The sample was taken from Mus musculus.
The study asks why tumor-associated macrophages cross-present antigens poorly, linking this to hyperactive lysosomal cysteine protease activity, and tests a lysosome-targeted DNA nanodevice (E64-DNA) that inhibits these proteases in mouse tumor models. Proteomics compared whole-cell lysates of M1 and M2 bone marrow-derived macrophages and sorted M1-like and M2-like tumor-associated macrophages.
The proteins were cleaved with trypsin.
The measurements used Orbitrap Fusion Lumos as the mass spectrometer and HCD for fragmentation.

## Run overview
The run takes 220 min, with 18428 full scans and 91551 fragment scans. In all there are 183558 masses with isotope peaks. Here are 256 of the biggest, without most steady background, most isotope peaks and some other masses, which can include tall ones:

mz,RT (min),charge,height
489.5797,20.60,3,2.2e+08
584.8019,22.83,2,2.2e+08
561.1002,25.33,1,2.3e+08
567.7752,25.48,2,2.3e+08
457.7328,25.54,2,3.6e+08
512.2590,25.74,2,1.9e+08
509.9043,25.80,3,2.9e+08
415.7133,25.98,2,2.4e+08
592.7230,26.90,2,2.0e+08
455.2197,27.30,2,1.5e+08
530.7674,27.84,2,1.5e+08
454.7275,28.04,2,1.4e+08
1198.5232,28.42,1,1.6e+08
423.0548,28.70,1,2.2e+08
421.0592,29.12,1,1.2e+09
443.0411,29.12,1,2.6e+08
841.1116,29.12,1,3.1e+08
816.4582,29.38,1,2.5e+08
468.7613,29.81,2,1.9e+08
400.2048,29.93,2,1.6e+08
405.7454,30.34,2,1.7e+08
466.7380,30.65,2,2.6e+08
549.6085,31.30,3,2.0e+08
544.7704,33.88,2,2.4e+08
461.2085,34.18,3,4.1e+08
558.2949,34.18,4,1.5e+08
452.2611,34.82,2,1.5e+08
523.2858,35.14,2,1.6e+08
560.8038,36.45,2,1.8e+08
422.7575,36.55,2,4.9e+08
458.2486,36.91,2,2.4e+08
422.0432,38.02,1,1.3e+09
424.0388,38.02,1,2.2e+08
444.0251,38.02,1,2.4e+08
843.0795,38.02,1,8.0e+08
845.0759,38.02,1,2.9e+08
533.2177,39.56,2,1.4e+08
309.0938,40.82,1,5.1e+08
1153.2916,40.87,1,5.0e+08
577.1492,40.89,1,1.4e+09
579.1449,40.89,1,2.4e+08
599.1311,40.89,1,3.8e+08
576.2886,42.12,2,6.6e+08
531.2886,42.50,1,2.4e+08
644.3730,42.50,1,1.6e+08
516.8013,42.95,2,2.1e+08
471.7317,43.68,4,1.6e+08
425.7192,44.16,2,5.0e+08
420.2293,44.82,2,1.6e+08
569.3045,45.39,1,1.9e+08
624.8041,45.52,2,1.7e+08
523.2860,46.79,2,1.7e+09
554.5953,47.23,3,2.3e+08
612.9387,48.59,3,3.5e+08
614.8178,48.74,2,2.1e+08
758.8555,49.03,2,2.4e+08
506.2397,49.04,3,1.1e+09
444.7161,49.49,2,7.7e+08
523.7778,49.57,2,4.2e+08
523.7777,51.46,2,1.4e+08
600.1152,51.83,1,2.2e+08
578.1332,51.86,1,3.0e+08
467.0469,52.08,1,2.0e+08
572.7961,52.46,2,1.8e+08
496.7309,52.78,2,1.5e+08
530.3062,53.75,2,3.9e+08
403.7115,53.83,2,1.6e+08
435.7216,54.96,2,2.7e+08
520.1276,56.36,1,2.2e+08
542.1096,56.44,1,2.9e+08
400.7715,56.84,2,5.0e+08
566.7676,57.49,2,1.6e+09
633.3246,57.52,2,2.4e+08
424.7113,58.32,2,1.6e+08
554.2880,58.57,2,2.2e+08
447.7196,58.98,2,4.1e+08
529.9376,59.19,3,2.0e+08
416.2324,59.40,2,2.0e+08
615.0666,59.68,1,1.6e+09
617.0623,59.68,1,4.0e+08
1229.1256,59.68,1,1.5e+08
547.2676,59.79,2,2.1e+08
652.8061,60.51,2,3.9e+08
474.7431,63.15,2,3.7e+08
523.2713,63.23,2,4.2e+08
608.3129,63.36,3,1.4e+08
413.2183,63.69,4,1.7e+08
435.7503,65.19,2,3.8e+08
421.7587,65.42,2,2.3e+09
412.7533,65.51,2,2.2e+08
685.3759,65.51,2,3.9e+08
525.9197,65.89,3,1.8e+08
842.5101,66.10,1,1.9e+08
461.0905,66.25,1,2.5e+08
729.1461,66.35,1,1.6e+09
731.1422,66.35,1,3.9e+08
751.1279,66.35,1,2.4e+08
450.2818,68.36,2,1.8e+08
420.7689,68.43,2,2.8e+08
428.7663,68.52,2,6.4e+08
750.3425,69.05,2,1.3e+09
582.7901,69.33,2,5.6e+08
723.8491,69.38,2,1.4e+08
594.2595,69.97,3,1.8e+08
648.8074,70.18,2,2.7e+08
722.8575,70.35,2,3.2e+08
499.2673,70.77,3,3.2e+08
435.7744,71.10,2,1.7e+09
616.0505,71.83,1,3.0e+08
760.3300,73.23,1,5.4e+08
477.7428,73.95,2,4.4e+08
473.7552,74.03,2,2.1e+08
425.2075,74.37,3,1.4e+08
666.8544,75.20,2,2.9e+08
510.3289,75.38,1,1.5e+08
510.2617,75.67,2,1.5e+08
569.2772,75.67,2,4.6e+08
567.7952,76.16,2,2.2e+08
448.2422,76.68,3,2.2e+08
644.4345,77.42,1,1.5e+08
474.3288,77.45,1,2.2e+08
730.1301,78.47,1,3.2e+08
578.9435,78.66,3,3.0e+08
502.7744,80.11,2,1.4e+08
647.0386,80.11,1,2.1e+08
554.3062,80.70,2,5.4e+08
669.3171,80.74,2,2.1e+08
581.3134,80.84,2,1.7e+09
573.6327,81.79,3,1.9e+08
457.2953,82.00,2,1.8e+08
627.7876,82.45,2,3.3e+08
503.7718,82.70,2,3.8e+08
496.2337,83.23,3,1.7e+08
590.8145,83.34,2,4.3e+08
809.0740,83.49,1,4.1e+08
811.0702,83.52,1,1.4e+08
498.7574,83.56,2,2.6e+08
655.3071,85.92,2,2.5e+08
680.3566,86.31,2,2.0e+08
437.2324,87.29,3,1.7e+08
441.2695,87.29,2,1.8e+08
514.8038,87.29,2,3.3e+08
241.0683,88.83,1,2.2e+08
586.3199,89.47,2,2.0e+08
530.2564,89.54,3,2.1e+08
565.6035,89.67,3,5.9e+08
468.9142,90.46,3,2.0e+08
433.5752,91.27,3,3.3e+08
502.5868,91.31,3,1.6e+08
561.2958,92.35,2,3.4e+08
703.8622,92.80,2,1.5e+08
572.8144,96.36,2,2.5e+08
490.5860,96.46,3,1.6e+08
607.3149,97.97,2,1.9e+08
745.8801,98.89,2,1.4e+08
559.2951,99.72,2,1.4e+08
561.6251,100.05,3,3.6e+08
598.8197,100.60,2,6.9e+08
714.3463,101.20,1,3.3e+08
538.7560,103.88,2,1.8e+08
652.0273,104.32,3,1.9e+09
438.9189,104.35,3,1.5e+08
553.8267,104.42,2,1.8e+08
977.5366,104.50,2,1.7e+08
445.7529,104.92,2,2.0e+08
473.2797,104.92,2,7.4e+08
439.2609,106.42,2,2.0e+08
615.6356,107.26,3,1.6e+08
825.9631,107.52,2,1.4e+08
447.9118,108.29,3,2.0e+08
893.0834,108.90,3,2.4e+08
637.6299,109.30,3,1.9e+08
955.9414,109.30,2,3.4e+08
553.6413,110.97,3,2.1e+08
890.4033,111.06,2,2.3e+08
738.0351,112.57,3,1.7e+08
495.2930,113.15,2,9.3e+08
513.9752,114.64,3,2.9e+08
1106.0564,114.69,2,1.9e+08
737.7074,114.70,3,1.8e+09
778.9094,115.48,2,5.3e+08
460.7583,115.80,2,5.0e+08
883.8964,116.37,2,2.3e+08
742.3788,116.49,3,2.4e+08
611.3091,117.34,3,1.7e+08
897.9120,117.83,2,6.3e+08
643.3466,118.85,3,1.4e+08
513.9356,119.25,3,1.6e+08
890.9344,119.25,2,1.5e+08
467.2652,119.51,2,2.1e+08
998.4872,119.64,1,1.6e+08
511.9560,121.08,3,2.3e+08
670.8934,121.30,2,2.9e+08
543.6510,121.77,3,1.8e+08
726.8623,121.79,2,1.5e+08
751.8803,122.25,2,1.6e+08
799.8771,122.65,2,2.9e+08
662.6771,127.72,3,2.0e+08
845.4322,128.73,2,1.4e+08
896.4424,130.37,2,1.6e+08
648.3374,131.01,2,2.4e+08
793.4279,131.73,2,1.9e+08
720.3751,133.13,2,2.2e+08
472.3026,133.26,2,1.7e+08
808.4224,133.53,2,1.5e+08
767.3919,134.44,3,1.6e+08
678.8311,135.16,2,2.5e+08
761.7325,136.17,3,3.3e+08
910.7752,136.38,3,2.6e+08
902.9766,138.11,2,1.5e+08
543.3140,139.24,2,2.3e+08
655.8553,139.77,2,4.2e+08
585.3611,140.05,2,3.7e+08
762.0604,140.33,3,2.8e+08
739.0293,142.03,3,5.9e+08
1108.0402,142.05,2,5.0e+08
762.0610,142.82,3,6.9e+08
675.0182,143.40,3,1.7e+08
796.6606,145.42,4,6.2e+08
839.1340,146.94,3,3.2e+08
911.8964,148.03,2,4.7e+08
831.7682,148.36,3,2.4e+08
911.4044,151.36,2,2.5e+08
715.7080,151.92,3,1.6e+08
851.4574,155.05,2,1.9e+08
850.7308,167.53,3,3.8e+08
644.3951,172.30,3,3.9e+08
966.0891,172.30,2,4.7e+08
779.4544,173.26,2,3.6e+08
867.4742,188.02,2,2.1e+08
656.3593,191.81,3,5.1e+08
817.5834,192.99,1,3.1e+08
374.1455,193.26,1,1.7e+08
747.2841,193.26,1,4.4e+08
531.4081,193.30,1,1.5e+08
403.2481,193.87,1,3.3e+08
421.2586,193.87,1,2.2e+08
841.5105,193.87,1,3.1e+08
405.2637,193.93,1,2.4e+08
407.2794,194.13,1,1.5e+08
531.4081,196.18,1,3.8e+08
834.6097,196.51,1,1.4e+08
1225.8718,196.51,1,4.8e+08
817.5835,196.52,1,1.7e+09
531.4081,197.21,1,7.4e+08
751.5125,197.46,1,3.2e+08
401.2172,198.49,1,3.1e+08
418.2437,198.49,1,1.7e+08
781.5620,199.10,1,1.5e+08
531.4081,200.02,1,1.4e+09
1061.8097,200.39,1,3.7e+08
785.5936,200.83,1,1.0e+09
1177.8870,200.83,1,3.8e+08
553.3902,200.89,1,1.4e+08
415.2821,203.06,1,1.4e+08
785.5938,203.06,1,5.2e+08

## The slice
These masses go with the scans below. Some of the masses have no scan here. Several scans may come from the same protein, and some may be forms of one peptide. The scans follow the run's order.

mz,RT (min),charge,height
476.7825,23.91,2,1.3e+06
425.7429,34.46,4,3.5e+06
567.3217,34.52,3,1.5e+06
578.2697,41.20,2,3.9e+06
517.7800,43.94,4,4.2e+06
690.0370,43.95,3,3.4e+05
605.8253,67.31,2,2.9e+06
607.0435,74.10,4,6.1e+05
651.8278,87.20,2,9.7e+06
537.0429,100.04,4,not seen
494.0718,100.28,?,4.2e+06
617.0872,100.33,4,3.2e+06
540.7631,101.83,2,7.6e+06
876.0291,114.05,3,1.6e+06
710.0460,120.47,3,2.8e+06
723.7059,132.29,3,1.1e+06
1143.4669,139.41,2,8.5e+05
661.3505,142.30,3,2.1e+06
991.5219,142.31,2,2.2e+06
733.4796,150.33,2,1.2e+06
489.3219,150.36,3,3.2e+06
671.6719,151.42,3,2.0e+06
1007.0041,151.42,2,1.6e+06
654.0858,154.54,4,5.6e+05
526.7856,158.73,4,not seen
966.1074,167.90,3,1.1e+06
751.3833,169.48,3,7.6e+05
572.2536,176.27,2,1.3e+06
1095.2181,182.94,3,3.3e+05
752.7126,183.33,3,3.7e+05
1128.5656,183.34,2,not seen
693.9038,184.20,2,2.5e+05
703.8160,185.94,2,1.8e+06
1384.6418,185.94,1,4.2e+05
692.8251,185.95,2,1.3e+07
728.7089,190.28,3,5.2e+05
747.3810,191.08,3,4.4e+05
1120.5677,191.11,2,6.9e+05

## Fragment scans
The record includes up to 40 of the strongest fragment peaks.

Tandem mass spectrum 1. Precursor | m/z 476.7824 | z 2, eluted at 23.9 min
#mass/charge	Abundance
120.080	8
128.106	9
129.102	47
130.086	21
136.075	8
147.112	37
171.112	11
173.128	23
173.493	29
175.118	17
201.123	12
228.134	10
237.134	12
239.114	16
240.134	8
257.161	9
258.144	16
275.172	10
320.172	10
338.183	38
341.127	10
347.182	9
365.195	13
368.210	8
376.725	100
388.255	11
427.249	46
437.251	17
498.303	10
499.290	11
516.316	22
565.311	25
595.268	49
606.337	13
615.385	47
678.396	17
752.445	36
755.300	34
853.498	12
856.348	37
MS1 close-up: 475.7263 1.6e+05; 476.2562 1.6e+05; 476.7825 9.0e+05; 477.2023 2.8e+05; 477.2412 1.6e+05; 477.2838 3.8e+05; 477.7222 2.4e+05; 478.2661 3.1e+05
Best candidate: VTHVQLQK
Estimated probability: 0.99
Lower-ranked matches: nothing close
Protein: Protein THEMIS2 (Themis2, Q91YX0)
Interpreted peaks:
y1 +K: 147.112
y2 +Q: 275.172
y3 +L: 388.255
y4 +Q: 516.316
y5 +V: 615.385
y6 +H: 752.445
y6++: 376.725
y7 +T: 853.498
y7++: 427.249
b2 +VT: 201.123
b3 +H: 338.183
b4 +V: 437.251
b5 +Q: 565.311
b6 +L: 678.396
y1-H2O: 129.102
y1-NH3: 130.086
y2-H2O: 257.161
y2-NH3: 258.144
y4-H2O: 498.303
y4-NH3: 499.290
y6-NH3++: 368.210
b3-H2O: 320.172
a2: 173.128
VQ internal: 228.134
HV internal: 237.134
TH internal: 239.114
HVQ internal: 365.195

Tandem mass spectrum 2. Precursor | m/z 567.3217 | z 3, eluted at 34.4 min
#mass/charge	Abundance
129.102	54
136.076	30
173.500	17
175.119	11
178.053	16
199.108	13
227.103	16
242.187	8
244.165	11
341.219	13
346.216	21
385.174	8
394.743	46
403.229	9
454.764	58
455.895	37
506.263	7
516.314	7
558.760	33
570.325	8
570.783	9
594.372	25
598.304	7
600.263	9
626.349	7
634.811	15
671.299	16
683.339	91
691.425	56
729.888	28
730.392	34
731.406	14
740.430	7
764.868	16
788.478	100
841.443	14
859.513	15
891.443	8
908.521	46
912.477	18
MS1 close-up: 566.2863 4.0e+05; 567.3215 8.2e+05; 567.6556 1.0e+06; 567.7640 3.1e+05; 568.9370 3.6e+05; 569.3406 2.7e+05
Best candidate: KLPASESQAPPPRPPK
Estimated probability: 0.99
Lower-ranked matches: nothing close
Protein: Protein THEMIS2 (Themis2, Q91YX0)
Interpreted peaks:
y2 +PK: 244.165
y3 +P: 341.219
y5 +PR: 594.372
y6 +P: 691.425
y6++: 346.216
y7 +P: 788.478
y7++: 394.743
y8 +A: 859.513
y14++: 729.888
b2 +KL: 242.187
b6: 626.349
b8 +SQ: 841.443
b9 +A: 912.477
y1-H2O: 129.102
PASE internal: 385.174
PASESQ internal: 600.263
y14++ isotope: 730.392

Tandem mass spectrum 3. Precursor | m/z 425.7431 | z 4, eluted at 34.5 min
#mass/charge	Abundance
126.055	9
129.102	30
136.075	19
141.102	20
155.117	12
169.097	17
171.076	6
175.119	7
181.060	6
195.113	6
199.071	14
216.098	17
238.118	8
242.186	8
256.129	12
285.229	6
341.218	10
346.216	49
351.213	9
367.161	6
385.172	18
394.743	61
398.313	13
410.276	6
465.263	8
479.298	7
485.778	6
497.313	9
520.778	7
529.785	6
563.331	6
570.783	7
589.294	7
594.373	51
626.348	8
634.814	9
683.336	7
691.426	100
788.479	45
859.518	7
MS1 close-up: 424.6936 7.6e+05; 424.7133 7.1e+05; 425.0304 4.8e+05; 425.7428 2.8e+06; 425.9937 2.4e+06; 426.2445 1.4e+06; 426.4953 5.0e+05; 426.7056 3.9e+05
The same neutral mass as scan 2, at another charge and at about the same time. The peaks in common include scan 2's b6, y3, y5, y6, y6++, y7, y7++ and y8.
Best candidate: KLPASESQAPPPRPPK
Estimated probability: 0.99
Lower-ranked matches: nothing close
Protein: Protein THEMIS2 (Themis2, Q91YX0)
Interpreted peaks:
y3 +PPK: 341.218
y5 +PR: 594.373
y6 +P: 691.426
y6++: 346.216
y7 +P: 788.479
y7++: 394.743
y8 +A: 859.518
b2 +KL: 242.186
b4 +PA: 410.276
b5 +S: 497.313
b6 +E: 626.348
y1-H2O: 129.102
y9-NH3++: 485.778
b5-H2O: 479.298
PA-CO internal: 141.102
PA internal: 169.097
PP internal: 195.113
SQ internal: 216.098
PAS-H2O internal: 238.118
PAS internal: 256.129
PPR internal: 351.213
PASE internal: 385.172

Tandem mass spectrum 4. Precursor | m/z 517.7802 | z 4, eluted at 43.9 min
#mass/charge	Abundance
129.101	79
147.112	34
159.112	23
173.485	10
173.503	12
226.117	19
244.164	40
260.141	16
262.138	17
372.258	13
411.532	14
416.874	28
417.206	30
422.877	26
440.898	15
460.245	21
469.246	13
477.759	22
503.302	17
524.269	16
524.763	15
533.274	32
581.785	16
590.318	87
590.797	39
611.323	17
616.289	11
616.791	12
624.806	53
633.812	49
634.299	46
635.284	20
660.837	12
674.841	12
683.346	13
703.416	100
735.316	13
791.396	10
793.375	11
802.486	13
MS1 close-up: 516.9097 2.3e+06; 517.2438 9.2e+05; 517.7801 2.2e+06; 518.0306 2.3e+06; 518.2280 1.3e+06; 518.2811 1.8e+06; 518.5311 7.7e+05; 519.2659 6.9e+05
Best candidate: DRKPNPQTQNSVLSMKPK
Estimated probability: 0.99
Lower-ranked matches: nothing close
Protein: Protein THEMIS2 (Themis2, Q91YX0)
Interpreted peaks:
y1 +K: 147.112
y2 +P: 244.164
y3 +K: 372.258
y4 +M: 503.302
y6 +LS: 703.416
y7 +V: 802.486
b5: 611.323
b8++ +PQT: 469.246
b9++ +Q: 533.274
b11++ +NS: 633.812
b11+++: 422.877
b12++ +V: 683.346
y1-H2O: 129.101
b8-H2O++: 460.245
b9-H2O++: 524.269
b9-NH3++: 524.763
b10-NH3++: 581.785
b11-H2O++: 624.806
PQ internal: 226.117
MK internal: 260.141

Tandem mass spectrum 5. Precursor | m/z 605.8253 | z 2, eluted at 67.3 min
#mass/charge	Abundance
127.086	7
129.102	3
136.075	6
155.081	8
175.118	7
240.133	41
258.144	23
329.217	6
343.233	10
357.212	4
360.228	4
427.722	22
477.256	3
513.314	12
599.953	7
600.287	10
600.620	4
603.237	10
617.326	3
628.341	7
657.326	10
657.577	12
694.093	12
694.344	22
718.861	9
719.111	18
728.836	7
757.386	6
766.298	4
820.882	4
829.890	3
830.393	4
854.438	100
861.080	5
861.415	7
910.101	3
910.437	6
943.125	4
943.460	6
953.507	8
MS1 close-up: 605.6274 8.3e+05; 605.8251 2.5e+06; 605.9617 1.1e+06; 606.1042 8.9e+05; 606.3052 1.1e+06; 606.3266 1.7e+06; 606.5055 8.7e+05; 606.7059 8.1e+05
Best candidate: ASVVPEDQPLR
Estimated probability: 0.99
Lower-ranked matches: nothing close
Protein: Protein THEMIS2 (Themis2, Q91YX0)
Interpreted peaks:
y1 +R: 175.118
y4 +QPL: 513.314
y5 +D: 628.341
y6 +E: 757.386
y7 +P: 854.438
y7++: 427.722
y8 +V: 953.507
y8++: 477.256
b3 +ASV: 258.144
b4 +V: 357.212
b3-H2O: 240.133
a4: 329.217

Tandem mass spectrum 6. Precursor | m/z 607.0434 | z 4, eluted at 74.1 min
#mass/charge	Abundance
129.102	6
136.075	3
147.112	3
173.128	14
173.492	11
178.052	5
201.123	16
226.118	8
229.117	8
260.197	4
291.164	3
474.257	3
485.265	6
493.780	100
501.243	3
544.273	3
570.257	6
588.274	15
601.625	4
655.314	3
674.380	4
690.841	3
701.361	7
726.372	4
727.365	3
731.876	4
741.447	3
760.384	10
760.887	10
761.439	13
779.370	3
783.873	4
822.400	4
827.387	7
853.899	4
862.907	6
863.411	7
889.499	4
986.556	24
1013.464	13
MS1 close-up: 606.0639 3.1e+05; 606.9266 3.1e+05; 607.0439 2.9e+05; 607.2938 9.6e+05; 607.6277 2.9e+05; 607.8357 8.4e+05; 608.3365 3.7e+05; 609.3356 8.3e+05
Best candidate: RTENSLASGEASAMKEETELSGK
Estimated probability: 0.90
Lower-ranked matches: nothing close
Protein: Spliceosome associated factor 3, U4/U6 recycling protein (Sart3, Q9JLI8)
Interpreted peaks:
y1 +K: 147.112
y3 +SG: 291.164
y12++: 655.314
y13++ +A: 690.841
y15++ +GE: 783.873
y16++ +S: 827.387
y17++ +A: 862.907
b4: 501.243
b5 +S: 588.274
b6 +L: 701.361
y1-H2O: 129.102
y17-H2O++: 853.899
b5-H2O: 570.257
y17++ isotope: 863.411

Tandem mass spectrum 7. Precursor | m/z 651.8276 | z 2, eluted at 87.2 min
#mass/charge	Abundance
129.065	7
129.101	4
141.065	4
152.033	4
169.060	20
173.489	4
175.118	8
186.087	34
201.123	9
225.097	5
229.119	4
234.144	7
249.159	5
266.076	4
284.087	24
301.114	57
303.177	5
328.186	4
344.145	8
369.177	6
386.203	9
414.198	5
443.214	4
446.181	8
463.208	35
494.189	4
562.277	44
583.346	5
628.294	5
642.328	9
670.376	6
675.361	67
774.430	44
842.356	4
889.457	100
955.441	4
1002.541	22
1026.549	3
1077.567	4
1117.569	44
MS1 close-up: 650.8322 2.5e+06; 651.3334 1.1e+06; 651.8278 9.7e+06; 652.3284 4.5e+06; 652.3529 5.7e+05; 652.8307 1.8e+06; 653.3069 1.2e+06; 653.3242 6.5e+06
Best candidate: GQDIDVLVC[+57.0215]QR
Estimated probability: 0.99
Lower-ranked matches: nothing close
Protein: Protein THEMIS2 (Themis2, Q91YX0)
Interpreted peaks:
y1 +R: 175.118
y2 +Q: 303.177
y3 +C[+57.0215]: 463.208
y4 +V: 562.277
y5 +L: 675.361
y6 +V: 774.430
y7 +D: 889.457
y8 +I: 1002.541
y9 +D: 1117.569
b2 +GQ: 186.087
b3 +D: 301.114
b4 +I: 414.198
b6 +DV: 628.294
y3-NH3: 446.181
b2-NH3: 169.060
b3-NH3: 284.087
a4: 386.203
DI-CO internal: 201.123
DI internal: 229.119
IDV internal: 328.186
DID internal: 344.145
DIDV internal: 443.214

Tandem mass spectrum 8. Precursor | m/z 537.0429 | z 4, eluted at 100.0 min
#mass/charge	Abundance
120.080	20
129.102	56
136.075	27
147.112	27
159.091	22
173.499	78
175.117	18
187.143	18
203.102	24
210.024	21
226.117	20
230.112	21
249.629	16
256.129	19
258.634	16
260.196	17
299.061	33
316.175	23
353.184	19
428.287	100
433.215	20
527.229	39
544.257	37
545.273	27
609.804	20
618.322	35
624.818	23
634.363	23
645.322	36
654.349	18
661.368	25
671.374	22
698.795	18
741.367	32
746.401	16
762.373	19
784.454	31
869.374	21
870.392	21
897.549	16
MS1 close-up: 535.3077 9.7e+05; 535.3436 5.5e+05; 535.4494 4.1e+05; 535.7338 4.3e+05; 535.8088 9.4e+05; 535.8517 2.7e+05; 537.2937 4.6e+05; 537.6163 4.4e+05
Best candidate: C[+57.0215]KPSAPQTLHQILQDPALK
Estimated probability: 0.90
Lower-ranked matches: nothing close
Protein: Protein THEMIS2 (Themis2, Q91YX0)
Interpreted peaks:
y1 +K: 147.112
y2 +L: 260.196
y4 +PA: 428.287
y6 +QD: 671.374
y7 +L: 784.454
y8 +I: 897.549
b5: 544.257
b11++: 624.818
y1-H2O: 129.102
y6-NH3: 654.349
b5-NH3: 527.229
PSA internal: 256.129
PSAP internal: 353.184

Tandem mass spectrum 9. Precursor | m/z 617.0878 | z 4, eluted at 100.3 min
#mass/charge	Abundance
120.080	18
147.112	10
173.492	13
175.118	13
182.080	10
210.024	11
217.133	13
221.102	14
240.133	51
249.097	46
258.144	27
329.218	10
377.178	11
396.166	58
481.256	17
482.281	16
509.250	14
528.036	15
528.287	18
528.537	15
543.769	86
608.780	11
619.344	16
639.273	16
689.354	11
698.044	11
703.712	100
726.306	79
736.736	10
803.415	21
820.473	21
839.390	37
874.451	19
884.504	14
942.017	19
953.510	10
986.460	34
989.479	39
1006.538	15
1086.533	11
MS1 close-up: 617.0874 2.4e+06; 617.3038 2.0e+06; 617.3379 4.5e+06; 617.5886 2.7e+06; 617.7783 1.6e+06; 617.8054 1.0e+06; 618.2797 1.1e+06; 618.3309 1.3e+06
Best candidate: ASVVPEDQPLRLEAVEIHHGIR
Estimated probability: 0.90
Lower-ranked matches: nothing close
Protein: Protein THEMIS2 (Themis2, Q91YX0)
Interpreted peaks:
y1 +R: 175.118
y4 +HGI: 482.281
y5 +H: 619.344
y14++: 820.473
y15++ +Q: 884.504
y16++ +D: 942.017
y17++ +E: 1006.538
y18+++ +P: 703.712
y19+++ +V: 736.736
b3 +ASV: 258.144
b3-H2O: 240.133
Looks chimeric with: FPDAGEDELLK [z=2] - y1 147.112, y7 803.415, y8 874.451, y9 989.479, y10 1086.533

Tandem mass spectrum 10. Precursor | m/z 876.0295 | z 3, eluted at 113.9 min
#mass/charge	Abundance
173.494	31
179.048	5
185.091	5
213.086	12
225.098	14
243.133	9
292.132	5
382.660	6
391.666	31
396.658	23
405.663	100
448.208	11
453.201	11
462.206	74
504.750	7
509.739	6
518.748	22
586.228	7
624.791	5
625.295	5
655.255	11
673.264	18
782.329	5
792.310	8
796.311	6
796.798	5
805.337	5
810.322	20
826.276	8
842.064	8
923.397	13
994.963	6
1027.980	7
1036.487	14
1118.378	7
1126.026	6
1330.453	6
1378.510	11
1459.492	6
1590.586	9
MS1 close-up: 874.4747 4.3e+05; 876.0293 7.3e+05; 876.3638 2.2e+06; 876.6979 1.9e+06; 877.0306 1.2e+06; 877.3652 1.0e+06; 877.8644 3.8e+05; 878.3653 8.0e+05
Best candidate: HSTMESHLLPDPDMDDHDYEEI
Estimated probability: 0.90
Lower-ranked matches: nothing close
Protein: Protein THEMIS2 (Themis2, Q91YX0)
Interpreted peaks:
y6: 805.337
y11: 1378.510
y13 +PD: 1590.586
b2 +HS: 225.098
b5 +TME: 586.228
b6 +S: 673.264
b7 +H: 810.322
b7++: 405.663
b8 +L: 923.397
b8++: 462.206
b9 +L: 1036.487
b9++: 518.748
b11++ +PD: 624.791
y2-H2O: 243.133
b6-H2O: 655.255
b7-H2O: 792.310
b7-H2O++: 396.658
b8-H2O++: 453.201
b9-H2O++: 509.739
a7: 782.329
PD-CO internal: 185.091
PD internal: 213.086
b11++ isotope: 625.295

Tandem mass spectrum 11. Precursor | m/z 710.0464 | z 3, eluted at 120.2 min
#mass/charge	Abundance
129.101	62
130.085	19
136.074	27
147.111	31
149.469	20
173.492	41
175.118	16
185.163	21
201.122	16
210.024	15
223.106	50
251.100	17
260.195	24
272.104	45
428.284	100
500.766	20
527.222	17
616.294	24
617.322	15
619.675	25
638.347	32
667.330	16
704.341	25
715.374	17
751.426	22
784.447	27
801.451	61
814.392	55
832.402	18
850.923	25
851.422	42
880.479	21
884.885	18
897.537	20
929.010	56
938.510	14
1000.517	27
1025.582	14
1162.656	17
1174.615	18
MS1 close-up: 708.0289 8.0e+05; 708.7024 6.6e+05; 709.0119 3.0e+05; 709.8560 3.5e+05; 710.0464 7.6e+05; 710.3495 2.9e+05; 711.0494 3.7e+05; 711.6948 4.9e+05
Compared with scan 8, this peptide measures about 17.03 Da lighter. Recurring here: scan 8's y1, y2, y4, y7 and y8. Shifted by that mass, divided by the ion's charge: scan 8's b5 to 527.222, b11++ to 616.294.
Best candidate: C[+39.9949]KPSAPQTLHQILQDPALK
Estimated probability: 0.75
Lower-ranked matches: anything else, probability 0.25
Protein: Protein THEMIS2 (Themis2, Q91YX0), if the peptide is right
Interpreted peaks:
y1 +K: 147.111
y2 +L: 260.195
y4 +PA: 428.284
y7 +LQD: 784.447
y8 +I: 897.537
y9 +Q: 1025.582
y10 +H: 1162.656
y14++: 801.451
y16++ +SA: 880.479
y17++ +P: 929.010
y17+++: 619.675
b2 +C[+39.9949]K: 272.104
b5 +PSA: 527.222
b11++: 616.294
b15++: 850.923
y1-H2O: 129.101
y1-NH3: 130.085
b15++ isotope: 851.422

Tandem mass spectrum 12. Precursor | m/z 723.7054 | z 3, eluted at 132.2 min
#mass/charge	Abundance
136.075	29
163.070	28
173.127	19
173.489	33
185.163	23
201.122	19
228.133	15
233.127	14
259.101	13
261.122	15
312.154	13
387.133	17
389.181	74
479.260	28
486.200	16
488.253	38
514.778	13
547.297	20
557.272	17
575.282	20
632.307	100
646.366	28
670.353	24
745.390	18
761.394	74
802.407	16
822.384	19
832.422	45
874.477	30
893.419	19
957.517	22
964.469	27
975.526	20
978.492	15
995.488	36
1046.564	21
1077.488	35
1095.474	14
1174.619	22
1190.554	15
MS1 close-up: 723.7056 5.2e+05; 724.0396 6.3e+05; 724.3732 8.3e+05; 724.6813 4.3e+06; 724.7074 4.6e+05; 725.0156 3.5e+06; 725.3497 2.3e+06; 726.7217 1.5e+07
Best candidate: RYNLVDLTAQYSLPC[+57.0215]EVK
Estimated probability: 0.99
Lower-ranked matches: nothing close
Protein: Protein THEMIS2 (Themis2, Q91YX0)
Interpreted peaks:
y5: 632.307
y6 +L: 745.390
y7 +S: 832.422
y8 +Y: 995.488
b4: 547.297
b5 +V: 646.366
b6 +D: 761.394
b7 +L: 874.477
b8 +T: 975.526
b9 +A: 1046.564
b10 +Q: 1174.619
b8-H2O: 957.517
b8-H2O++: 479.260
b9-H2O++: 514.778
SL-CO internal: 173.127
SL internal: 201.122
NL internal: 228.133
PC[+57.0215]E internal: 387.133
PC[+57.0215]EV internal: 486.200
Y immonium: 136.075

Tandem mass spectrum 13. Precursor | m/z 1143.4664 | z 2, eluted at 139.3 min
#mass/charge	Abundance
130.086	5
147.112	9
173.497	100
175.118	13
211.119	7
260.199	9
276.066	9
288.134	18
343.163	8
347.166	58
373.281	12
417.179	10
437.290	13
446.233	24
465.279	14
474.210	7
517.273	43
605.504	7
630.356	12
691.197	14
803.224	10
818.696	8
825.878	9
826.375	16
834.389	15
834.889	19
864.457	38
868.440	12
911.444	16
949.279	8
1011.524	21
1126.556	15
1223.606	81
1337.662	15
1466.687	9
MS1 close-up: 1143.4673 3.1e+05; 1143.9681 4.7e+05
Best candidate: DC[+57.0215]DGNEEENPDFSFLAVGDR
Estimated probability: 0.99
Lower-ranked matches: nothing close
Protein: Protein THEMIS2 (Themis2, Q91YX0)
Interpreted peaks:
y1 +R: 175.118
y3 +GD: 347.166
y4 +V: 446.233
y5 +A: 517.273
y6 +L: 630.356
y8 +SF: 864.457
y9 +F: 1011.524
y10 +D: 1126.556
y11 +P: 1223.606
y12 +N: 1337.662
y13 +E: 1466.687
b2 +DC[+57.0215]: 276.066
b6: 691.197
b8 +EE: 949.279
b7-NH3: 803.224
AVGD internal: 343.163

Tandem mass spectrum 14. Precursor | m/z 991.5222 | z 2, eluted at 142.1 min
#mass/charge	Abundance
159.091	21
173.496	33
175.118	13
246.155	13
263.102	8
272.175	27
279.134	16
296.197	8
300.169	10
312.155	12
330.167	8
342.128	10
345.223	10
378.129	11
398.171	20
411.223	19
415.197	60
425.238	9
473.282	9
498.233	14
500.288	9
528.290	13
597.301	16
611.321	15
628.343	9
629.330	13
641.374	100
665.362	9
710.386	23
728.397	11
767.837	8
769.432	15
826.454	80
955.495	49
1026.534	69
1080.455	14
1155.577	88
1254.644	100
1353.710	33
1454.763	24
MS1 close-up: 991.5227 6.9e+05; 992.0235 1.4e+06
Best candidate: WLDLTVVEAEGQPAQVAR
Estimated probability: 0.99
Lower-ranked matches: nothing close
Protein: Protein THEMIS2 (Themis2, Q91YX0)
Interpreted peaks:
y1 +R: 175.118
y2 +A: 246.155
y3 +V: 345.223
y4 +Q: 473.282
y6 +PA: 641.374
y7 +Q: 769.432
y8 +G: 826.454
y9 +E: 955.495
y10 +A: 1026.534
y11 +E: 1155.577
y12 +V: 1254.644
y13 +V: 1353.710
y14 +T: 1454.763
b2 +WL: 300.169
b3 +D: 415.197
b5 +LT: 629.330
b6 +V: 728.397
b5-H2O: 611.321
b6-H2O: 710.386
a2: 272.175
DLT-H2O internal: 312.155
DLT internal: 330.167
W immonium: 159.091

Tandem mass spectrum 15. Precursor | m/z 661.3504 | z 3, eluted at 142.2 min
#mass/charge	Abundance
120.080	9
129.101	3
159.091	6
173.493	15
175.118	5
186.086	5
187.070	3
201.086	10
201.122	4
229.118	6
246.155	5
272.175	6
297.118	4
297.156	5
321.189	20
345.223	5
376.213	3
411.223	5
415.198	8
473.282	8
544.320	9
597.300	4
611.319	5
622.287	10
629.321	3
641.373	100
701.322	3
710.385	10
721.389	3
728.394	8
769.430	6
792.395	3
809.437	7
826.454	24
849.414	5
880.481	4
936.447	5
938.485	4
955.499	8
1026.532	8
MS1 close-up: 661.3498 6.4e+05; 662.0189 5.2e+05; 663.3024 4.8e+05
Same neutral mass as scan 14, at another charge and at about the same time. Shared peaks include scan 14's y2, y3, y4, y6, y7, y8, y9 and y10.
Best candidate: WLDLTVVEAEGQPAQVAR
Estimated probability: 0.99
Lower-ranked matches: nothing close
Protein: Protein THEMIS2 (Themis2, Q91YX0)
Interpreted peaks:
y1 +R: 175.118
y2 +A: 246.155
y3 +V: 345.223
y4 +Q: 473.282
y5 +A: 544.320
y6 +P: 641.373
y6++: 321.189
y7 +Q: 769.430
y8 +G: 826.454
y9 +E: 955.499
y10 +A: 1026.532
b3 +WLD: 415.198
b5 +LT: 629.321
b6 +V: 728.394
b5-H2O: 611.319
b6-H2O: 710.385
a2: 272.175
GQ internal: 186.086
EG internal: 187.070
EA internal: 201.086
TV internal: 201.122
LD internal: 229.118
QPA internal: 297.156
W immonium: 159.091

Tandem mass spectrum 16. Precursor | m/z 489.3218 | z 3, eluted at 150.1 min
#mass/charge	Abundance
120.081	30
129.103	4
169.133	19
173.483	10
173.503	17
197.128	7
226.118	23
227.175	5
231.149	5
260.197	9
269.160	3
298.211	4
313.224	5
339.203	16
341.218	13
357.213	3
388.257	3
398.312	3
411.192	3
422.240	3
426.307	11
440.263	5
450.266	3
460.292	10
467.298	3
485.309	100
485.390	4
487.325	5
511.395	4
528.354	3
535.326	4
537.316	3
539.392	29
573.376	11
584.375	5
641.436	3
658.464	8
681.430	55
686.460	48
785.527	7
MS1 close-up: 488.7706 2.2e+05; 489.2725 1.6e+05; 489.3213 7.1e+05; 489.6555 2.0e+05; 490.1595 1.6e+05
Best candidate: KAIIIFVPVPQLK
Estimated probability: 0.99
Lower-ranked matches: nothing close
Protein: Small ribosomal subunit protein eS7 (Rps7, P62082)
Interpreted peaks:
y2 +LK: 260.197
y3 +Q: 388.257
y4 +P: 485.309
y5 +V: 584.375
y6 +P: 681.430
y6++: 341.218
b3 +KAI: 313.224
b4 +I: 426.307
b5 +I: 539.392
b6 +F: 686.460
b7 +V: 785.527
y1-H2O: 129.103
y4-H2O: 467.298
a4: 398.312
a5: 511.395
a6: 658.464
VP-CO internal: 169.133
VP internal: 197.128
PQ internal: 226.118
II internal: 227.175
AII internal: 298.211
PQL internal: 339.203
PVPQ internal: 422.240
IIIF internal: 487.325
PVPQL internal: 535.326
F immonium: 120.081

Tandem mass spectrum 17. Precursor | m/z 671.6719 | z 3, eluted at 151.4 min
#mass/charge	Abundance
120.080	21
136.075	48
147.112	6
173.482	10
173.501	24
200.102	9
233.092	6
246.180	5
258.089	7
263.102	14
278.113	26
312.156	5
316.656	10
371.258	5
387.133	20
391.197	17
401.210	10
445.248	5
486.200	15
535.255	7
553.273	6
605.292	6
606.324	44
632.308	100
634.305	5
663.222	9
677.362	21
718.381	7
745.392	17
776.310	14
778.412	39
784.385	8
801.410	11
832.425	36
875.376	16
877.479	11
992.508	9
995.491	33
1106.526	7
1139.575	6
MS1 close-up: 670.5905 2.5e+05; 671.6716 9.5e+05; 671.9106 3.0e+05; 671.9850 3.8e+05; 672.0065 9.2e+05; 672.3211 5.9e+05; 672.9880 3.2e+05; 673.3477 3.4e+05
Against scan 12, this peptide measures about 156.10 Da lighter. Recurring here: scan 12's y5, y6, y7 and y8. Moved by the same mass: scan 12's b4 to 391.197 (b3 here), b6 to 605.292 (b5 here), b7 to 718.381 (b6 here).
Best candidate: YNLVDLTAQYSLPC[+57.0215]EVK
Estimated probability: 0.99
Lower-ranked matches: nothing close
Protein: Protein THEMIS2 (Themis2, Q91YX0)
Interpreted peaks:
y1 +K: 147.112
y2 +V: 246.180
y4 +C[+57.0215]E: 535.255
y5 +P: 632.308
y5++: 316.656
y6 +L: 745.392
y7 +S: 832.425
y8 +Y: 995.491
b2 +YN: 278.113
b3 +L: 391.197
b5 +VD: 605.292
b6 +L: 718.381
y9-NH3: 1106.526
y9-H2O++: 553.273
b7-H2O: 801.410
AQ internal: 200.102
PC[+57.0215] internal: 258.089
PC[+57.0215]E internal: 387.133
PC[+57.0215]EV internal: 486.200
Y immonium: 136.075
Looks chimeric with: GADC[+57.0215]C[+57.0215]VLVFDVTAPNTFK [z=3] - y5 606.324, b6 663.222, y6 677.362, b7 776.310, y7 778.412, b8 875.376, y8 877.479, y9 992.508, y10 1139.575

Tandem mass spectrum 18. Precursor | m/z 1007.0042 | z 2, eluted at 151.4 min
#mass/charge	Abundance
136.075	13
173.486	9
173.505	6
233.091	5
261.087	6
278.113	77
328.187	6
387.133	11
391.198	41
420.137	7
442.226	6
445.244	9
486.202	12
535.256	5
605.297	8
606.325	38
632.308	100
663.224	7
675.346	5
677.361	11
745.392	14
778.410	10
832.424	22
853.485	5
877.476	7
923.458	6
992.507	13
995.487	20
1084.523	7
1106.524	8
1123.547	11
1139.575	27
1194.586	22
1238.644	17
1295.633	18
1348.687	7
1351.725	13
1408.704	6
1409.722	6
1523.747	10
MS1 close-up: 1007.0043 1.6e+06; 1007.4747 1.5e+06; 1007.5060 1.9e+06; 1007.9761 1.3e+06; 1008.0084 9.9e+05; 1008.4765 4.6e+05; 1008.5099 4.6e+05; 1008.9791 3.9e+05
The same neutral mass as scan 17, in a different charge state and at about the same time. The peaks in common include that scan's b2, b3, b5, y4, y5, y6, y7 and y8.
Best candidate: YNLVDLTAQYSLPC[+57.0215]EVK
Estimated probability: 0.99
Lower-ranked matches: nothing close
Protein: Protein THEMIS2 (Themis2, Q91YX0)
Interpreted peaks:
y4: 535.256
y5 +P: 632.308
y6 +L: 745.392
y7 +S: 832.424
y8 +Y: 995.487
y9 +Q: 1123.547
y10 +A: 1194.586
y11 +T: 1295.633
y12 +L: 1408.704
y13 +D: 1523.747
b2 +YN: 278.113
b3 +L: 391.198
b5 +VD: 605.297
y9-NH3: 1106.524
b2-NH3: 261.087
LVD internal: 328.187
PC[+57.0215]E internal: 387.133
PC[+57.0215]EV internal: 486.202
Y immonium: 136.075
Looks chimeric with: GADC[+57.0215]C[+57.0215]VLVFDVTAPNTFK [z=2] - y5 606.325, b6 663.224, y6 677.361, y7 778.410, y8 877.476, y9 992.507, y10 1139.575, y11 1238.644, y12 1351.725

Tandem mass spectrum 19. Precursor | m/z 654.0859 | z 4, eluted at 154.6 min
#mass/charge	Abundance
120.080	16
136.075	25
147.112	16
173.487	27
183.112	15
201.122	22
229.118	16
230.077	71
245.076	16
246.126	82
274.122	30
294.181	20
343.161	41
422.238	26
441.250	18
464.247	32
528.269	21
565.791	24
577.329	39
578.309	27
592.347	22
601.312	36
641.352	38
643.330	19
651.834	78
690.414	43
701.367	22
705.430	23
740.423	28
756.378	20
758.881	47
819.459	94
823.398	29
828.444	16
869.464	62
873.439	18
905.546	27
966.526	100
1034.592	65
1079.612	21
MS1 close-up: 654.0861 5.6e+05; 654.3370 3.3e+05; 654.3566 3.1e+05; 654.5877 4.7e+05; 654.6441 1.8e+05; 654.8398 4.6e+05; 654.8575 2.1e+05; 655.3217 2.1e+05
Best candidate: IPSTLEVEVEDVTASSQHIHFFK
Estimated probability: 0.98
Lower-ranked matches: nothing close
Protein: Protein THEMIS2 (Themis2, Q91YX0)
Interpreted peaks:
y1 +K: 147.112
y2 +F: 294.181
y3 +F: 441.250
y4 +H: 578.309
y6 +HI: 828.444
y9++ +SSQ: 565.791
y10++ +A: 601.312
y11++ +T: 651.834
y12++ +V: 701.367
y13++ +D: 758.881
y14++ +E: 823.398
b6: 641.352
b7 +V: 740.423
b8 +E: 869.464
PSTLE internal: 528.269
F immonium: 120.080

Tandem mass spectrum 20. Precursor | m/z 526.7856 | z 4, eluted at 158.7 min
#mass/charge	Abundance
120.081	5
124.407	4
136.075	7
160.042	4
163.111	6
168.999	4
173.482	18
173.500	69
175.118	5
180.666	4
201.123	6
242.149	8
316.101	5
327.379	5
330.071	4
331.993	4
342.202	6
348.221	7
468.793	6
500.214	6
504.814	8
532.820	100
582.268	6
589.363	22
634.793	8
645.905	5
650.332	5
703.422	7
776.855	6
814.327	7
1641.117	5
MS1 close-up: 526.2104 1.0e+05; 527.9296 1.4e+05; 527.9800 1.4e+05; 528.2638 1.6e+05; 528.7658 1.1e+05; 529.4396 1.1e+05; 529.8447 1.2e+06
Best candidate: EFSTAYDLLGALQPGRPLR
Estimated probability: 0.90
Lower-ranked matches: nothing close
Protein: Protein THEMIS2 (Themis2, Q91YX0)
Interpreted peaks:
y1 +R: 175.118
y6++: 348.221
y8++ +LQ: 468.793
y10++ +GA: 532.820
y11++ +L: 589.363
y12++ +L: 645.905
y13++ +D: 703.422
b7: 814.327
LQ internal: 242.149
DLL internal: 342.202
F immonium: 120.081
Y immonium: 136.075

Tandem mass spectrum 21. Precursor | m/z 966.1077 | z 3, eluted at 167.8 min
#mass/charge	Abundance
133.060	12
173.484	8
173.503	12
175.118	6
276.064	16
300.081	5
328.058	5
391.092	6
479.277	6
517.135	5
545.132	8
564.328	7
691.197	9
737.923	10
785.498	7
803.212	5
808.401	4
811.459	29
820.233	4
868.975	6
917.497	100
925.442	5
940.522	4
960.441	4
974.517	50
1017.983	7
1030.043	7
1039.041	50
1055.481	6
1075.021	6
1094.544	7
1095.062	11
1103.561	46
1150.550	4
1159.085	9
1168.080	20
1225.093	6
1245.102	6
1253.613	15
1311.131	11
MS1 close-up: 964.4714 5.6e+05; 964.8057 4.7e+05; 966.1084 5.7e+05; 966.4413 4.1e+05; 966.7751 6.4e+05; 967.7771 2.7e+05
Relative to scan 13, this peptide measures about 610.38 Da heavier. Shared peaks include that scan's b2, b6 and y1.
Best candidate: DC[+57.0215]DGNEEENPDFSFLAVGDRLEVLR
Estimated probability: 0.99
Lower-ranked matches: nothing close
Protein: Protein THEMIS2 (Themis2, Q91YX0)
Interpreted peaks:
y1 +R: 175.118
y6: 785.498
y8++ +GD: 479.277
y10++ +AV: 564.328
y13++ +SFL: 737.923
y14++ +F: 811.459
y15++ +D: 868.975
y16++ +P: 917.497
y17++ +N: 974.517
y18++ +E: 1039.041
y19++ +E: 1103.561
y20++ +E: 1168.080
y21++ +N: 1225.093
y22++ +G: 1253.613
y23++ +D: 1311.131
b2 +DC[+57.0215]: 276.064
b3 +D: 391.092
b6 +GNE: 691.197
b7 +E: 820.233
y8-NH3: 940.522
y18-H2O++: 1030.043
y19-H2O++: 1094.544
y20-H2O++: 1159.085
y22-NH3++: 1245.102
b5-NH3: 545.132
b7-NH3: 803.212
precursor-NH3+++: 960.441

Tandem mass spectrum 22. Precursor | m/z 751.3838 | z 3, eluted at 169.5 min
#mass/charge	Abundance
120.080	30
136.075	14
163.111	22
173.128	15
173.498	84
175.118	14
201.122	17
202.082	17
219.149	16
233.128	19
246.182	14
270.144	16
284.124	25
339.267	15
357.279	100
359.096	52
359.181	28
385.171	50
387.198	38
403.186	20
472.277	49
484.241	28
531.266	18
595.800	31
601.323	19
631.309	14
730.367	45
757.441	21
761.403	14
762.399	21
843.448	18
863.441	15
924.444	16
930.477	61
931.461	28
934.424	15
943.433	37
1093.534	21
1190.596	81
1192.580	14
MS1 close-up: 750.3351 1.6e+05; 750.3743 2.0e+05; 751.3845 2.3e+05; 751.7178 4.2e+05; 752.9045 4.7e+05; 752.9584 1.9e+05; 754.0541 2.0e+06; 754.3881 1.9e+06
Best candidate: DSVTVFVSNLPYSIEEPEVK
Estimated probability: 0.90
Lower-ranked matches: nothing close
Protein: Spliceosome associated factor 3, U4/U6 recycling protein (Sart3, Q9JLI8)
Interpreted peaks:
y2 +VK: 246.182
y4 +PE: 472.277
y5 +E: 601.323
y6 +E: 730.367
y7 +I: 843.448
y8 +S: 930.477
y9 +Y: 1093.534
y10 +P: 1190.596
y10++: 595.800
b4: 403.186
b3-H2O: 284.124
b4-H2O: 385.171
b5-H2O: 484.241
b6-H2O: 631.309
b9-H2O: 931.461
VT-CO internal: 173.128
VT internal: 201.122
SN internal: 202.082
F immonium: 120.080
Y immonium: 136.075

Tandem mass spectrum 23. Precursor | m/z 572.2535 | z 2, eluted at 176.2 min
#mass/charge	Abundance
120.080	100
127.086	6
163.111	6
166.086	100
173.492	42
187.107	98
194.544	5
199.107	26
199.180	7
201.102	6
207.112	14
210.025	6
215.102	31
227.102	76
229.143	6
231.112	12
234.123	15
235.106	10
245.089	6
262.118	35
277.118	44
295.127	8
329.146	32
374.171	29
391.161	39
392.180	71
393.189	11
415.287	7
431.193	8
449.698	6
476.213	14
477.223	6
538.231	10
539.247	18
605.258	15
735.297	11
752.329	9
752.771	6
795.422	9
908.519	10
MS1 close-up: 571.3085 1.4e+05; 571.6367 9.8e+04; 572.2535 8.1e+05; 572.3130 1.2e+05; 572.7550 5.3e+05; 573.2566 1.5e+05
Best candidate: DVNFEFPEF
Estimated probability: 0.99
Lower-ranked matches: nothing close
Protein: Small ribosomal subunit protein eS7 (Rps7, P62082)
Interpreted peaks:
y1 +F: 166.086
y2 +E: 295.127
y3 +P: 392.180
y4 +F: 539.247
b2 +DV: 215.102
b3 +N: 329.146
b4 +F: 476.213
b5 +E: 605.258
b6 +F: 752.329
y2-H2O: 277.118
y3-H2O: 374.171
b6-NH3: 735.297
a2: 187.107
PE-CO internal: 199.107
PE internal: 227.102
NF-CO internal: 234.123
NF internal: 262.118
NFE internal: 391.161
NFEF internal: 538.231
F immonium: 120.080

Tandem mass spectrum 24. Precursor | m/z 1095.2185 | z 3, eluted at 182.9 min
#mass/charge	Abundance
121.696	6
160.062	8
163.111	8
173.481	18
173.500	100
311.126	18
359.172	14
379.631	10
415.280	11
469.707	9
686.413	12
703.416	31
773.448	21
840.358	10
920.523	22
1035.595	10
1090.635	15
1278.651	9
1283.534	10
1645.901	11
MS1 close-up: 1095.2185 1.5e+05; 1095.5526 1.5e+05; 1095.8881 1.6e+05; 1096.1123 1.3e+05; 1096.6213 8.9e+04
Best candidate: VVC[+57.0215]EYPETGQTLELNPNFTGLFSPLTSLR isolated at M+1
Estimated probability: 0.60
Lower-ranked matches: anything else, probability 0.40
Protein: Protein THEMIS2 (Themis2, Q91YX0), if the peptide is right
Interpreted peaks:
y6: 686.413
y7 +S: 773.448
y8 +F: 920.523
y10 +GL: 1090.635
b3 +VVC[+57.0215]: 359.172
y15-H2O: 1645.901

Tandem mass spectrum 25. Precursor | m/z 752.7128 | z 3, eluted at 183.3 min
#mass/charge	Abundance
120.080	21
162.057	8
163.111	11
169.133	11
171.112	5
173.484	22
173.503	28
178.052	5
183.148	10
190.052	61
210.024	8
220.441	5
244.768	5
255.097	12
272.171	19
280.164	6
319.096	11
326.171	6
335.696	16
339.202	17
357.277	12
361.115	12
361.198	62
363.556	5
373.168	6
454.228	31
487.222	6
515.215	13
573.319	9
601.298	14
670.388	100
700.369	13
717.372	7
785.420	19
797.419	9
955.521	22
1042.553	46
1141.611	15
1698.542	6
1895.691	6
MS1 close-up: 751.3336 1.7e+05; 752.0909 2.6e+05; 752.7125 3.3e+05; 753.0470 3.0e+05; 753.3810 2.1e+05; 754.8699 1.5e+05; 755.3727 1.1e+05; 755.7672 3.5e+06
Best candidate: [+42.0106]-M[+15.9949]EPVPLQDFVSGLDPTSLPR
Estimated probability: 0.90
Lower-ranked matches: nothing close
Protein: Protein THEMIS2 (Themis2, Q91YX0)
Interpreted peaks:
y2 +PR: 272.171
y6: 670.388
y6++: 335.696
y7 +D: 785.420
y9 +GL: 955.521
y10 +S: 1042.553
y11 +V: 1141.611
b1 +[+42.0106]-M[+15.9949]: 190.052
b2 +E: 319.096
b4 +PV: 515.215
b2-CH4SO: 255.097
a1: 162.057
a4: 487.222
GL internal: 171.112
EPV internal: 326.171
PLQ internal: 339.202
SGLD internal: 373.168
PLQD internal: 454.228
PLQDF internal: 601.298
PLQDFV internal: 700.369
F immonium: 120.080

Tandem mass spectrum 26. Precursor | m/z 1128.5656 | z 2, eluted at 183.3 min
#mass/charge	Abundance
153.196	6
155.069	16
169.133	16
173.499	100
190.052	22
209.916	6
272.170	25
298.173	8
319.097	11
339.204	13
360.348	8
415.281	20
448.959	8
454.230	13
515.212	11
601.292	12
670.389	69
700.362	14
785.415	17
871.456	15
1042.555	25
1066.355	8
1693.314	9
Same neutral mass as scan 25, at another charge and at about the same time. Recurring here: that scan's b1, b2, b4, y2, y6, y7 and y10.
Best candidate: [+42.0106]-M[+15.9949]EPVPLQDFVSGLDPTSLPR
Estimated probability: 0.90
Lower-ranked matches: nothing close
Protein: Protein THEMIS2 (Themis2, Q91YX0)
Interpreted peaks:
y2 +PR: 272.170
y6: 670.389
y7 +D: 785.415
y10 +SGL: 1042.555
y16++: 871.456
b1 +[+42.0106]-M[+15.9949]: 190.052
b2 +E: 319.097
b4 +PV: 515.212
SLP internal: 298.173
PLQ internal: 339.204
PLQD internal: 454.230
PLQDF internal: 601.292
PLQDFV internal: 700.362

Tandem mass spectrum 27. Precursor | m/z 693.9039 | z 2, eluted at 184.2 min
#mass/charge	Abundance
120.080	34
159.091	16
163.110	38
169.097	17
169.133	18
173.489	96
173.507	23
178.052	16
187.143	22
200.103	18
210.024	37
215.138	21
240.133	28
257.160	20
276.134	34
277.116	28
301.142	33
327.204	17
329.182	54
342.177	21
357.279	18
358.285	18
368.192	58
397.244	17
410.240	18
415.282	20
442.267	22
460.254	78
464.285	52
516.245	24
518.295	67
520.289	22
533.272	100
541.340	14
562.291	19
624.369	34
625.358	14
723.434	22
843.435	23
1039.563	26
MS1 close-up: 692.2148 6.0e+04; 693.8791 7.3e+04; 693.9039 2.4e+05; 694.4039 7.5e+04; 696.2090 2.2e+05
Best candidate: TLNLVLSLPAAQF
Estimated probability: 0.85
Lower-ranked matches: anything else, probability 0.15
Protein: TraB domain-containing protein (Trabd, Q99JY4)
Interpreted peaks:
y5: 533.272
b2 +TL: 215.138
b3 +N: 329.182
b4 +L: 442.267
b5 +V: 541.340
y2-H2O: 276.134
y2-NH3: 277.116
y5-NH3: 516.245
b7-H2O: 723.434
a2: 187.143
PAA internal: 240.133
NLV internal: 327.204
PAAQ internal: 368.192
F immonium: 120.080

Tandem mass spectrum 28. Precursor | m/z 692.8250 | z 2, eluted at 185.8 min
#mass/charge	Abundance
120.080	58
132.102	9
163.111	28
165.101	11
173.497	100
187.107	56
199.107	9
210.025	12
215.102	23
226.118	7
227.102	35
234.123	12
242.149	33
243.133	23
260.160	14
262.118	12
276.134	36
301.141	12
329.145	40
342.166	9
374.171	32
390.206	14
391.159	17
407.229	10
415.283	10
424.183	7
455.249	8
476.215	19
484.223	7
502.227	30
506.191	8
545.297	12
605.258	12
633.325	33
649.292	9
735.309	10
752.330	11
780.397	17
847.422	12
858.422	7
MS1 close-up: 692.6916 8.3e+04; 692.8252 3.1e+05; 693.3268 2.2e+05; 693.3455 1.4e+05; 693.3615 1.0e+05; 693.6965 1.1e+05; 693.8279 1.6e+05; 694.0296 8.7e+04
Compared with scan 23, this peptide measures about 241.14 Da heavier. Recurring here: scan 23's b2, b3, b4, b5 and b6. Moved by the same mass: that scan's y1 to 407.229 (y3 here), y3 to 633.325 (y5 here), y4 to 780.397 (y6 here).
Best candidate: DVNFEFPEFQL
Estimated probability: 0.99
Lower-ranked matches: nothing close
Protein: Small ribosomal subunit protein eS7 (Rps7, P62082)
Interpreted peaks:
y1 +L: 132.102
y2 +Q: 260.160
y3 +F: 407.229
y5 +PE: 633.325
y6 +F: 780.397
b2 +DV: 215.102
b3 +N: 329.145
b4 +F: 476.215
b5 +E: 605.258
b6 +F: 752.330
y2-H2O: 242.149
y2-NH3: 243.133
y3-NH3: 390.206
a2: 187.107
PE-CO internal: 199.107
PE internal: 227.102
NF-CO internal: 234.123
NF internal: 262.118
FQ internal: 276.134
EFP internal: 374.171
NFE internal: 391.159
FEF internal: 424.183
PEFQ internal: 502.227
F immonium: 120.080

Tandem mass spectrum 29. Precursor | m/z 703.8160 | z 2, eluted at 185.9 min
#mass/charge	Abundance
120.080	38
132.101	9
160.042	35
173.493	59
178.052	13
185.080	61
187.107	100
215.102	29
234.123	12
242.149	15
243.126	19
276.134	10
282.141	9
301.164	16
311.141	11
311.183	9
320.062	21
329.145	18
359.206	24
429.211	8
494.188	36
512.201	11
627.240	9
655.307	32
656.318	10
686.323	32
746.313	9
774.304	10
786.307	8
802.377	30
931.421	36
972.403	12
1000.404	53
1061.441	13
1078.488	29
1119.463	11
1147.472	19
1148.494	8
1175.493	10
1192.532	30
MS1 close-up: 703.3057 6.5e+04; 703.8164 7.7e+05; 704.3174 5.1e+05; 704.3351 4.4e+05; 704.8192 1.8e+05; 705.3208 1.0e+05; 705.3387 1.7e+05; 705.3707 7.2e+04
Compared with scan 28, this peptide measures about 21.98 Da heavier. The peaks in common include that scan's b2, b3 and y1. Shifted by that mass: scan 28's b5 to 627.240, b6 to 774.304.
Best candidate: DVNFEFPEFQL and a sodium ion in place of a proton (+21.982 Da), position not fixed by the fragments
Estimated probability: 0.90
Lower-ranked matches: nothing close
Protein: Small ribosomal subunit protein eS7 (Rps7, P62082)
Interpreted peaks:
y1 +L: 132.101
y7: 931.421
y8 +F: 1078.488
y9 +N: 1192.532
b2 +DV: 215.102
b3 +N: 329.145
b5 +FE[+21.9819]: 627.240
b6 +F: 774.304
b8 +PE: 1000.404
b9 +F: 1147.472
y2-H2O: 242.149
y9-NH3: 1175.493
a2: 187.107
a6: 746.313
a8: 972.403
FQ internal: 276.134
F immonium: 120.080

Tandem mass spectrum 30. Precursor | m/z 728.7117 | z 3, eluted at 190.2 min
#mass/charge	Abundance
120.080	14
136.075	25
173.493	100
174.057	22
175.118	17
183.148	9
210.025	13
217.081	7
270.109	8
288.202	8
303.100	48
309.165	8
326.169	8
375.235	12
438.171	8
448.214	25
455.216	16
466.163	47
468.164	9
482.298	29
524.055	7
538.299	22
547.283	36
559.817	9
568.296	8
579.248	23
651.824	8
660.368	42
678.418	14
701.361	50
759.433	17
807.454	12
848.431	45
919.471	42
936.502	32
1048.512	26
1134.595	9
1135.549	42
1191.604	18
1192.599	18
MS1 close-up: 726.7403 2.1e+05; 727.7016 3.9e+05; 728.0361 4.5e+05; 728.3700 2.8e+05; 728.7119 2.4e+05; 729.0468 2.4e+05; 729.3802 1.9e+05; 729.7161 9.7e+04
Best candidate: PLSIAPVEELSEAFYYSLR
Estimated probability: 0.99
Lower-ranked matches: nothing close
Protein: Protein THEMIS2 (Themis2, Q91YX0)
Interpreted peaks:
y1 +R: 175.118
y2 +L: 288.202
y3 +S: 375.235
y4 +Y: 538.299
y5 +Y: 701.361
y6 +F: 848.431
y7 +A: 919.471
y8 +E: 1048.512
y9 +S: 1135.549
b5: 482.298
b7 +PV: 678.418
b8 +E: 807.454
b9 +E: 936.502
a2: 183.148
SE internal: 217.081
PVE internal: 326.169
PVEE internal: 455.216
PVEEL internal: 568.296
F immonium: 120.080
Y immonium: 136.075

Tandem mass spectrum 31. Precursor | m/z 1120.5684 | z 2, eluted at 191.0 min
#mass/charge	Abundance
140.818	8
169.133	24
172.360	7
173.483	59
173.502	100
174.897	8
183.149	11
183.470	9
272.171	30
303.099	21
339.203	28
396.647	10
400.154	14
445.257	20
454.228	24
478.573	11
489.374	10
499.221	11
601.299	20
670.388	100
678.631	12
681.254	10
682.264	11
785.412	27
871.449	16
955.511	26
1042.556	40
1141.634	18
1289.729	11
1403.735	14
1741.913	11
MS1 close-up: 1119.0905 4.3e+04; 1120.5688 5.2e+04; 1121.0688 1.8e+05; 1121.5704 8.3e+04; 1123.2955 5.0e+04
Relative to scan 25, the neutral mass is about 15.99 Da lighter. The peaks in common include scan 25's y2, y6, y7, y9, y10 and y11. Moved by the same mass: scan 25's b2 to 303.099, b4 to 499.221.
Best candidate: [+42.0106]-MEPVPLQDFVSGLDPTSLPR
Estimated probability: 0.99
Lower-ranked matches: nothing close
Protein: Protein THEMIS2 (Themis2, Q91YX0)
Interpreted peaks:
y2 +PR: 272.171
y6: 670.388
y7 +D: 785.412
y9 +GL: 955.511
y10 +S: 1042.556
y11 +V: 1141.634
y13 +DF: 1403.735
y16 +PLQ: 1741.913
y16++: 871.449
b2 +[+42.0106]-ME: 303.099
b3 +P: 400.154
b4 +V: 499.221
PLQ internal: 339.203
PLQD internal: 454.228
PLQDF internal: 601.299

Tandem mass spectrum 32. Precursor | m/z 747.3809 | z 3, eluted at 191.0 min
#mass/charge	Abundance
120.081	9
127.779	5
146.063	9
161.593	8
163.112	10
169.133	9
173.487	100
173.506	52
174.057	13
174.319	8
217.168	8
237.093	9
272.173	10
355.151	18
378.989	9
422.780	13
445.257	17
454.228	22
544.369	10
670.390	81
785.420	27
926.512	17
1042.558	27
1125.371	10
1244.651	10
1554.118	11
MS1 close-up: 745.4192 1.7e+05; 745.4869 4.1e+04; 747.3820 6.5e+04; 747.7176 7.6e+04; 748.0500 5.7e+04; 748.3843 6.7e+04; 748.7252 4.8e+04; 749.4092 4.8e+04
The same neutral mass as scan 31, in a different charge state and at about the same time. Recurring here: that scan's y2, y6, y7 and y10.
Best candidate: [+42.0106]-MEPVPLQDFVSGLDPTSLPR
Estimated probability: 0.90
Lower-ranked matches: nothing close
Protein: Protein THEMIS2 (Themis2, Q91YX0)
Interpreted peaks:
y2 +PR: 272.173
y6: 670.390
y7 +D: 785.420
y10 +SGL: 1042.558
b1 +[+42.0106]-M: 174.057
a1: 146.063
F immonium: 120.081

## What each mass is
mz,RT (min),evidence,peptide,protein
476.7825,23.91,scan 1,VTHVQLQK,Themis2
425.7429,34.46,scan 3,KLPASESQAPPPRPPK,Themis2
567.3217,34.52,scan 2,KLPASESQAPPPRPPK,Themis2
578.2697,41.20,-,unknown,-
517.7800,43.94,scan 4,DRKPNPQTQNSVLSMKPK,Themis2
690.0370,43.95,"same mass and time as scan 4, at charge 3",DRKPNPQTQNSVLSMKPK,Themis2
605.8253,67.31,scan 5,ASVVPEDQPLR,Themis2
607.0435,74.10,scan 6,RTENSLASGEASAMKEETELSGK,Sart3
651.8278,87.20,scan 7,GQDIDVLVC[+57.0215]QR,Themis2
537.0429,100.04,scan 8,C[+57.0215]KPSAPQTLHQILQDPALK,Themis2
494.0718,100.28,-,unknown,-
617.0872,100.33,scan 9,ASVVPEDQPLRLEAVEIHHGIR,Themis2
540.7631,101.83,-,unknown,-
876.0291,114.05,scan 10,HSTMESHLLPDPDMDDHDYEEI,Themis2
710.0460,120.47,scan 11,C[+39.9949]KPSAPQTLHQILQDPALK (uncertain),"Themis2, if the peptide is right"
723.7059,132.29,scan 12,RYNLVDLTAQYSLPC[+57.0215]EVK,Themis2
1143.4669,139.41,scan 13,DC[+57.0215]DGNEEENPDFSFLAVGDR,Themis2
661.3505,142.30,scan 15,WLDLTVVEAEGQPAQVAR,Themis2
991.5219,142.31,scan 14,WLDLTVVEAEGQPAQVAR,Themis2
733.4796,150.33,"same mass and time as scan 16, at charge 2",KAIIIFVPVPQLK,Rps7
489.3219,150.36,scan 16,KAIIIFVPVPQLK,Rps7
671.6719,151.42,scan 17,YNLVDLTAQYSLPC[+57.0215]EVK,Themis2
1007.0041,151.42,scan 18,YNLVDLTAQYSLPC[+57.0215]EVK,Themis2
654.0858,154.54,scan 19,IPSTLEVEVEDVTASSQHIHFFK,Themis2
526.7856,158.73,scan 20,EFSTAYDLLGALQPGRPLR,Themis2
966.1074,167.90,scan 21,DC[+57.0215]DGNEEENPDFSFLAVGDRLEVLR,Themis2
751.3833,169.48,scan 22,DSVTVFVSNLPYSIEEPEVK,Sart3
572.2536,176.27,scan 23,DVNFEFPEF,Rps7
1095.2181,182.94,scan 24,VVC[+57.0215]EYPETGQTLELNPNFTGLFSPLTSLR isolated at M+1 (uncertain),"Themis2, if the peptide is right"
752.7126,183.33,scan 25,[+42.0106]-M[+15.9949]EPVPLQDFVSGLDPTSLPR,Themis2
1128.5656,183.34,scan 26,[+42.0106]-M[+15.9949]EPVPLQDFVSGLDPTSLPR,Themis2
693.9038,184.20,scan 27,TLNLVLSLPAAQF,Trabd
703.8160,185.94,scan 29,DVNFEFPEFQL with a sodium ion in place of a proton (+21.982 Da) (unlocalised),Rps7
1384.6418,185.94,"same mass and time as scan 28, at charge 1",DVNFEFPEFQL,Rps7
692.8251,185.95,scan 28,DVNFEFPEFQL,Rps7
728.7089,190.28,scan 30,PLSIAPVEELSEAFYYSLR,Themis2
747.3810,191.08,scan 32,[+42.0106]-MEPVPLQDFVSGLDPTSLPR,Themis2
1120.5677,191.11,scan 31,[+42.0106]-MEPVPLQDFVSGLDPTSLPR,Themis2

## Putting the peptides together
- Scans 1, 2, 3, 4, 5, 7, 8, 9, 10, 12, 13, 14, 15, 17, 18, 19, 20, 21, 25, 26, 30, 31 and 32: 17 peptides of Protein THEMIS2 (Themis2, Q91YX0). These scans cover residues 1-20, 52-59, 121-142, 169-187, 222-244, 329-347, 353-377, 386-396, 440-457, 505-557, 617-634 and 642-663 of its 663 residues. Scans 11 and 24 may belong here too.
- Scans 6 and 22: 2 peptides of Spliceosome associated factor 3, U4/U6 recycling protein (Sart3, Q9JLI8). These scans cover residues 647-669 and 702-721 of its 962 residues.
- Scans 16, 23, 28 and 29: 3 peptides of Small ribosomal subunit protein eS7 (Rps7, P62082). These scans cover residues 58-70 and 184-194 of its 194 residues.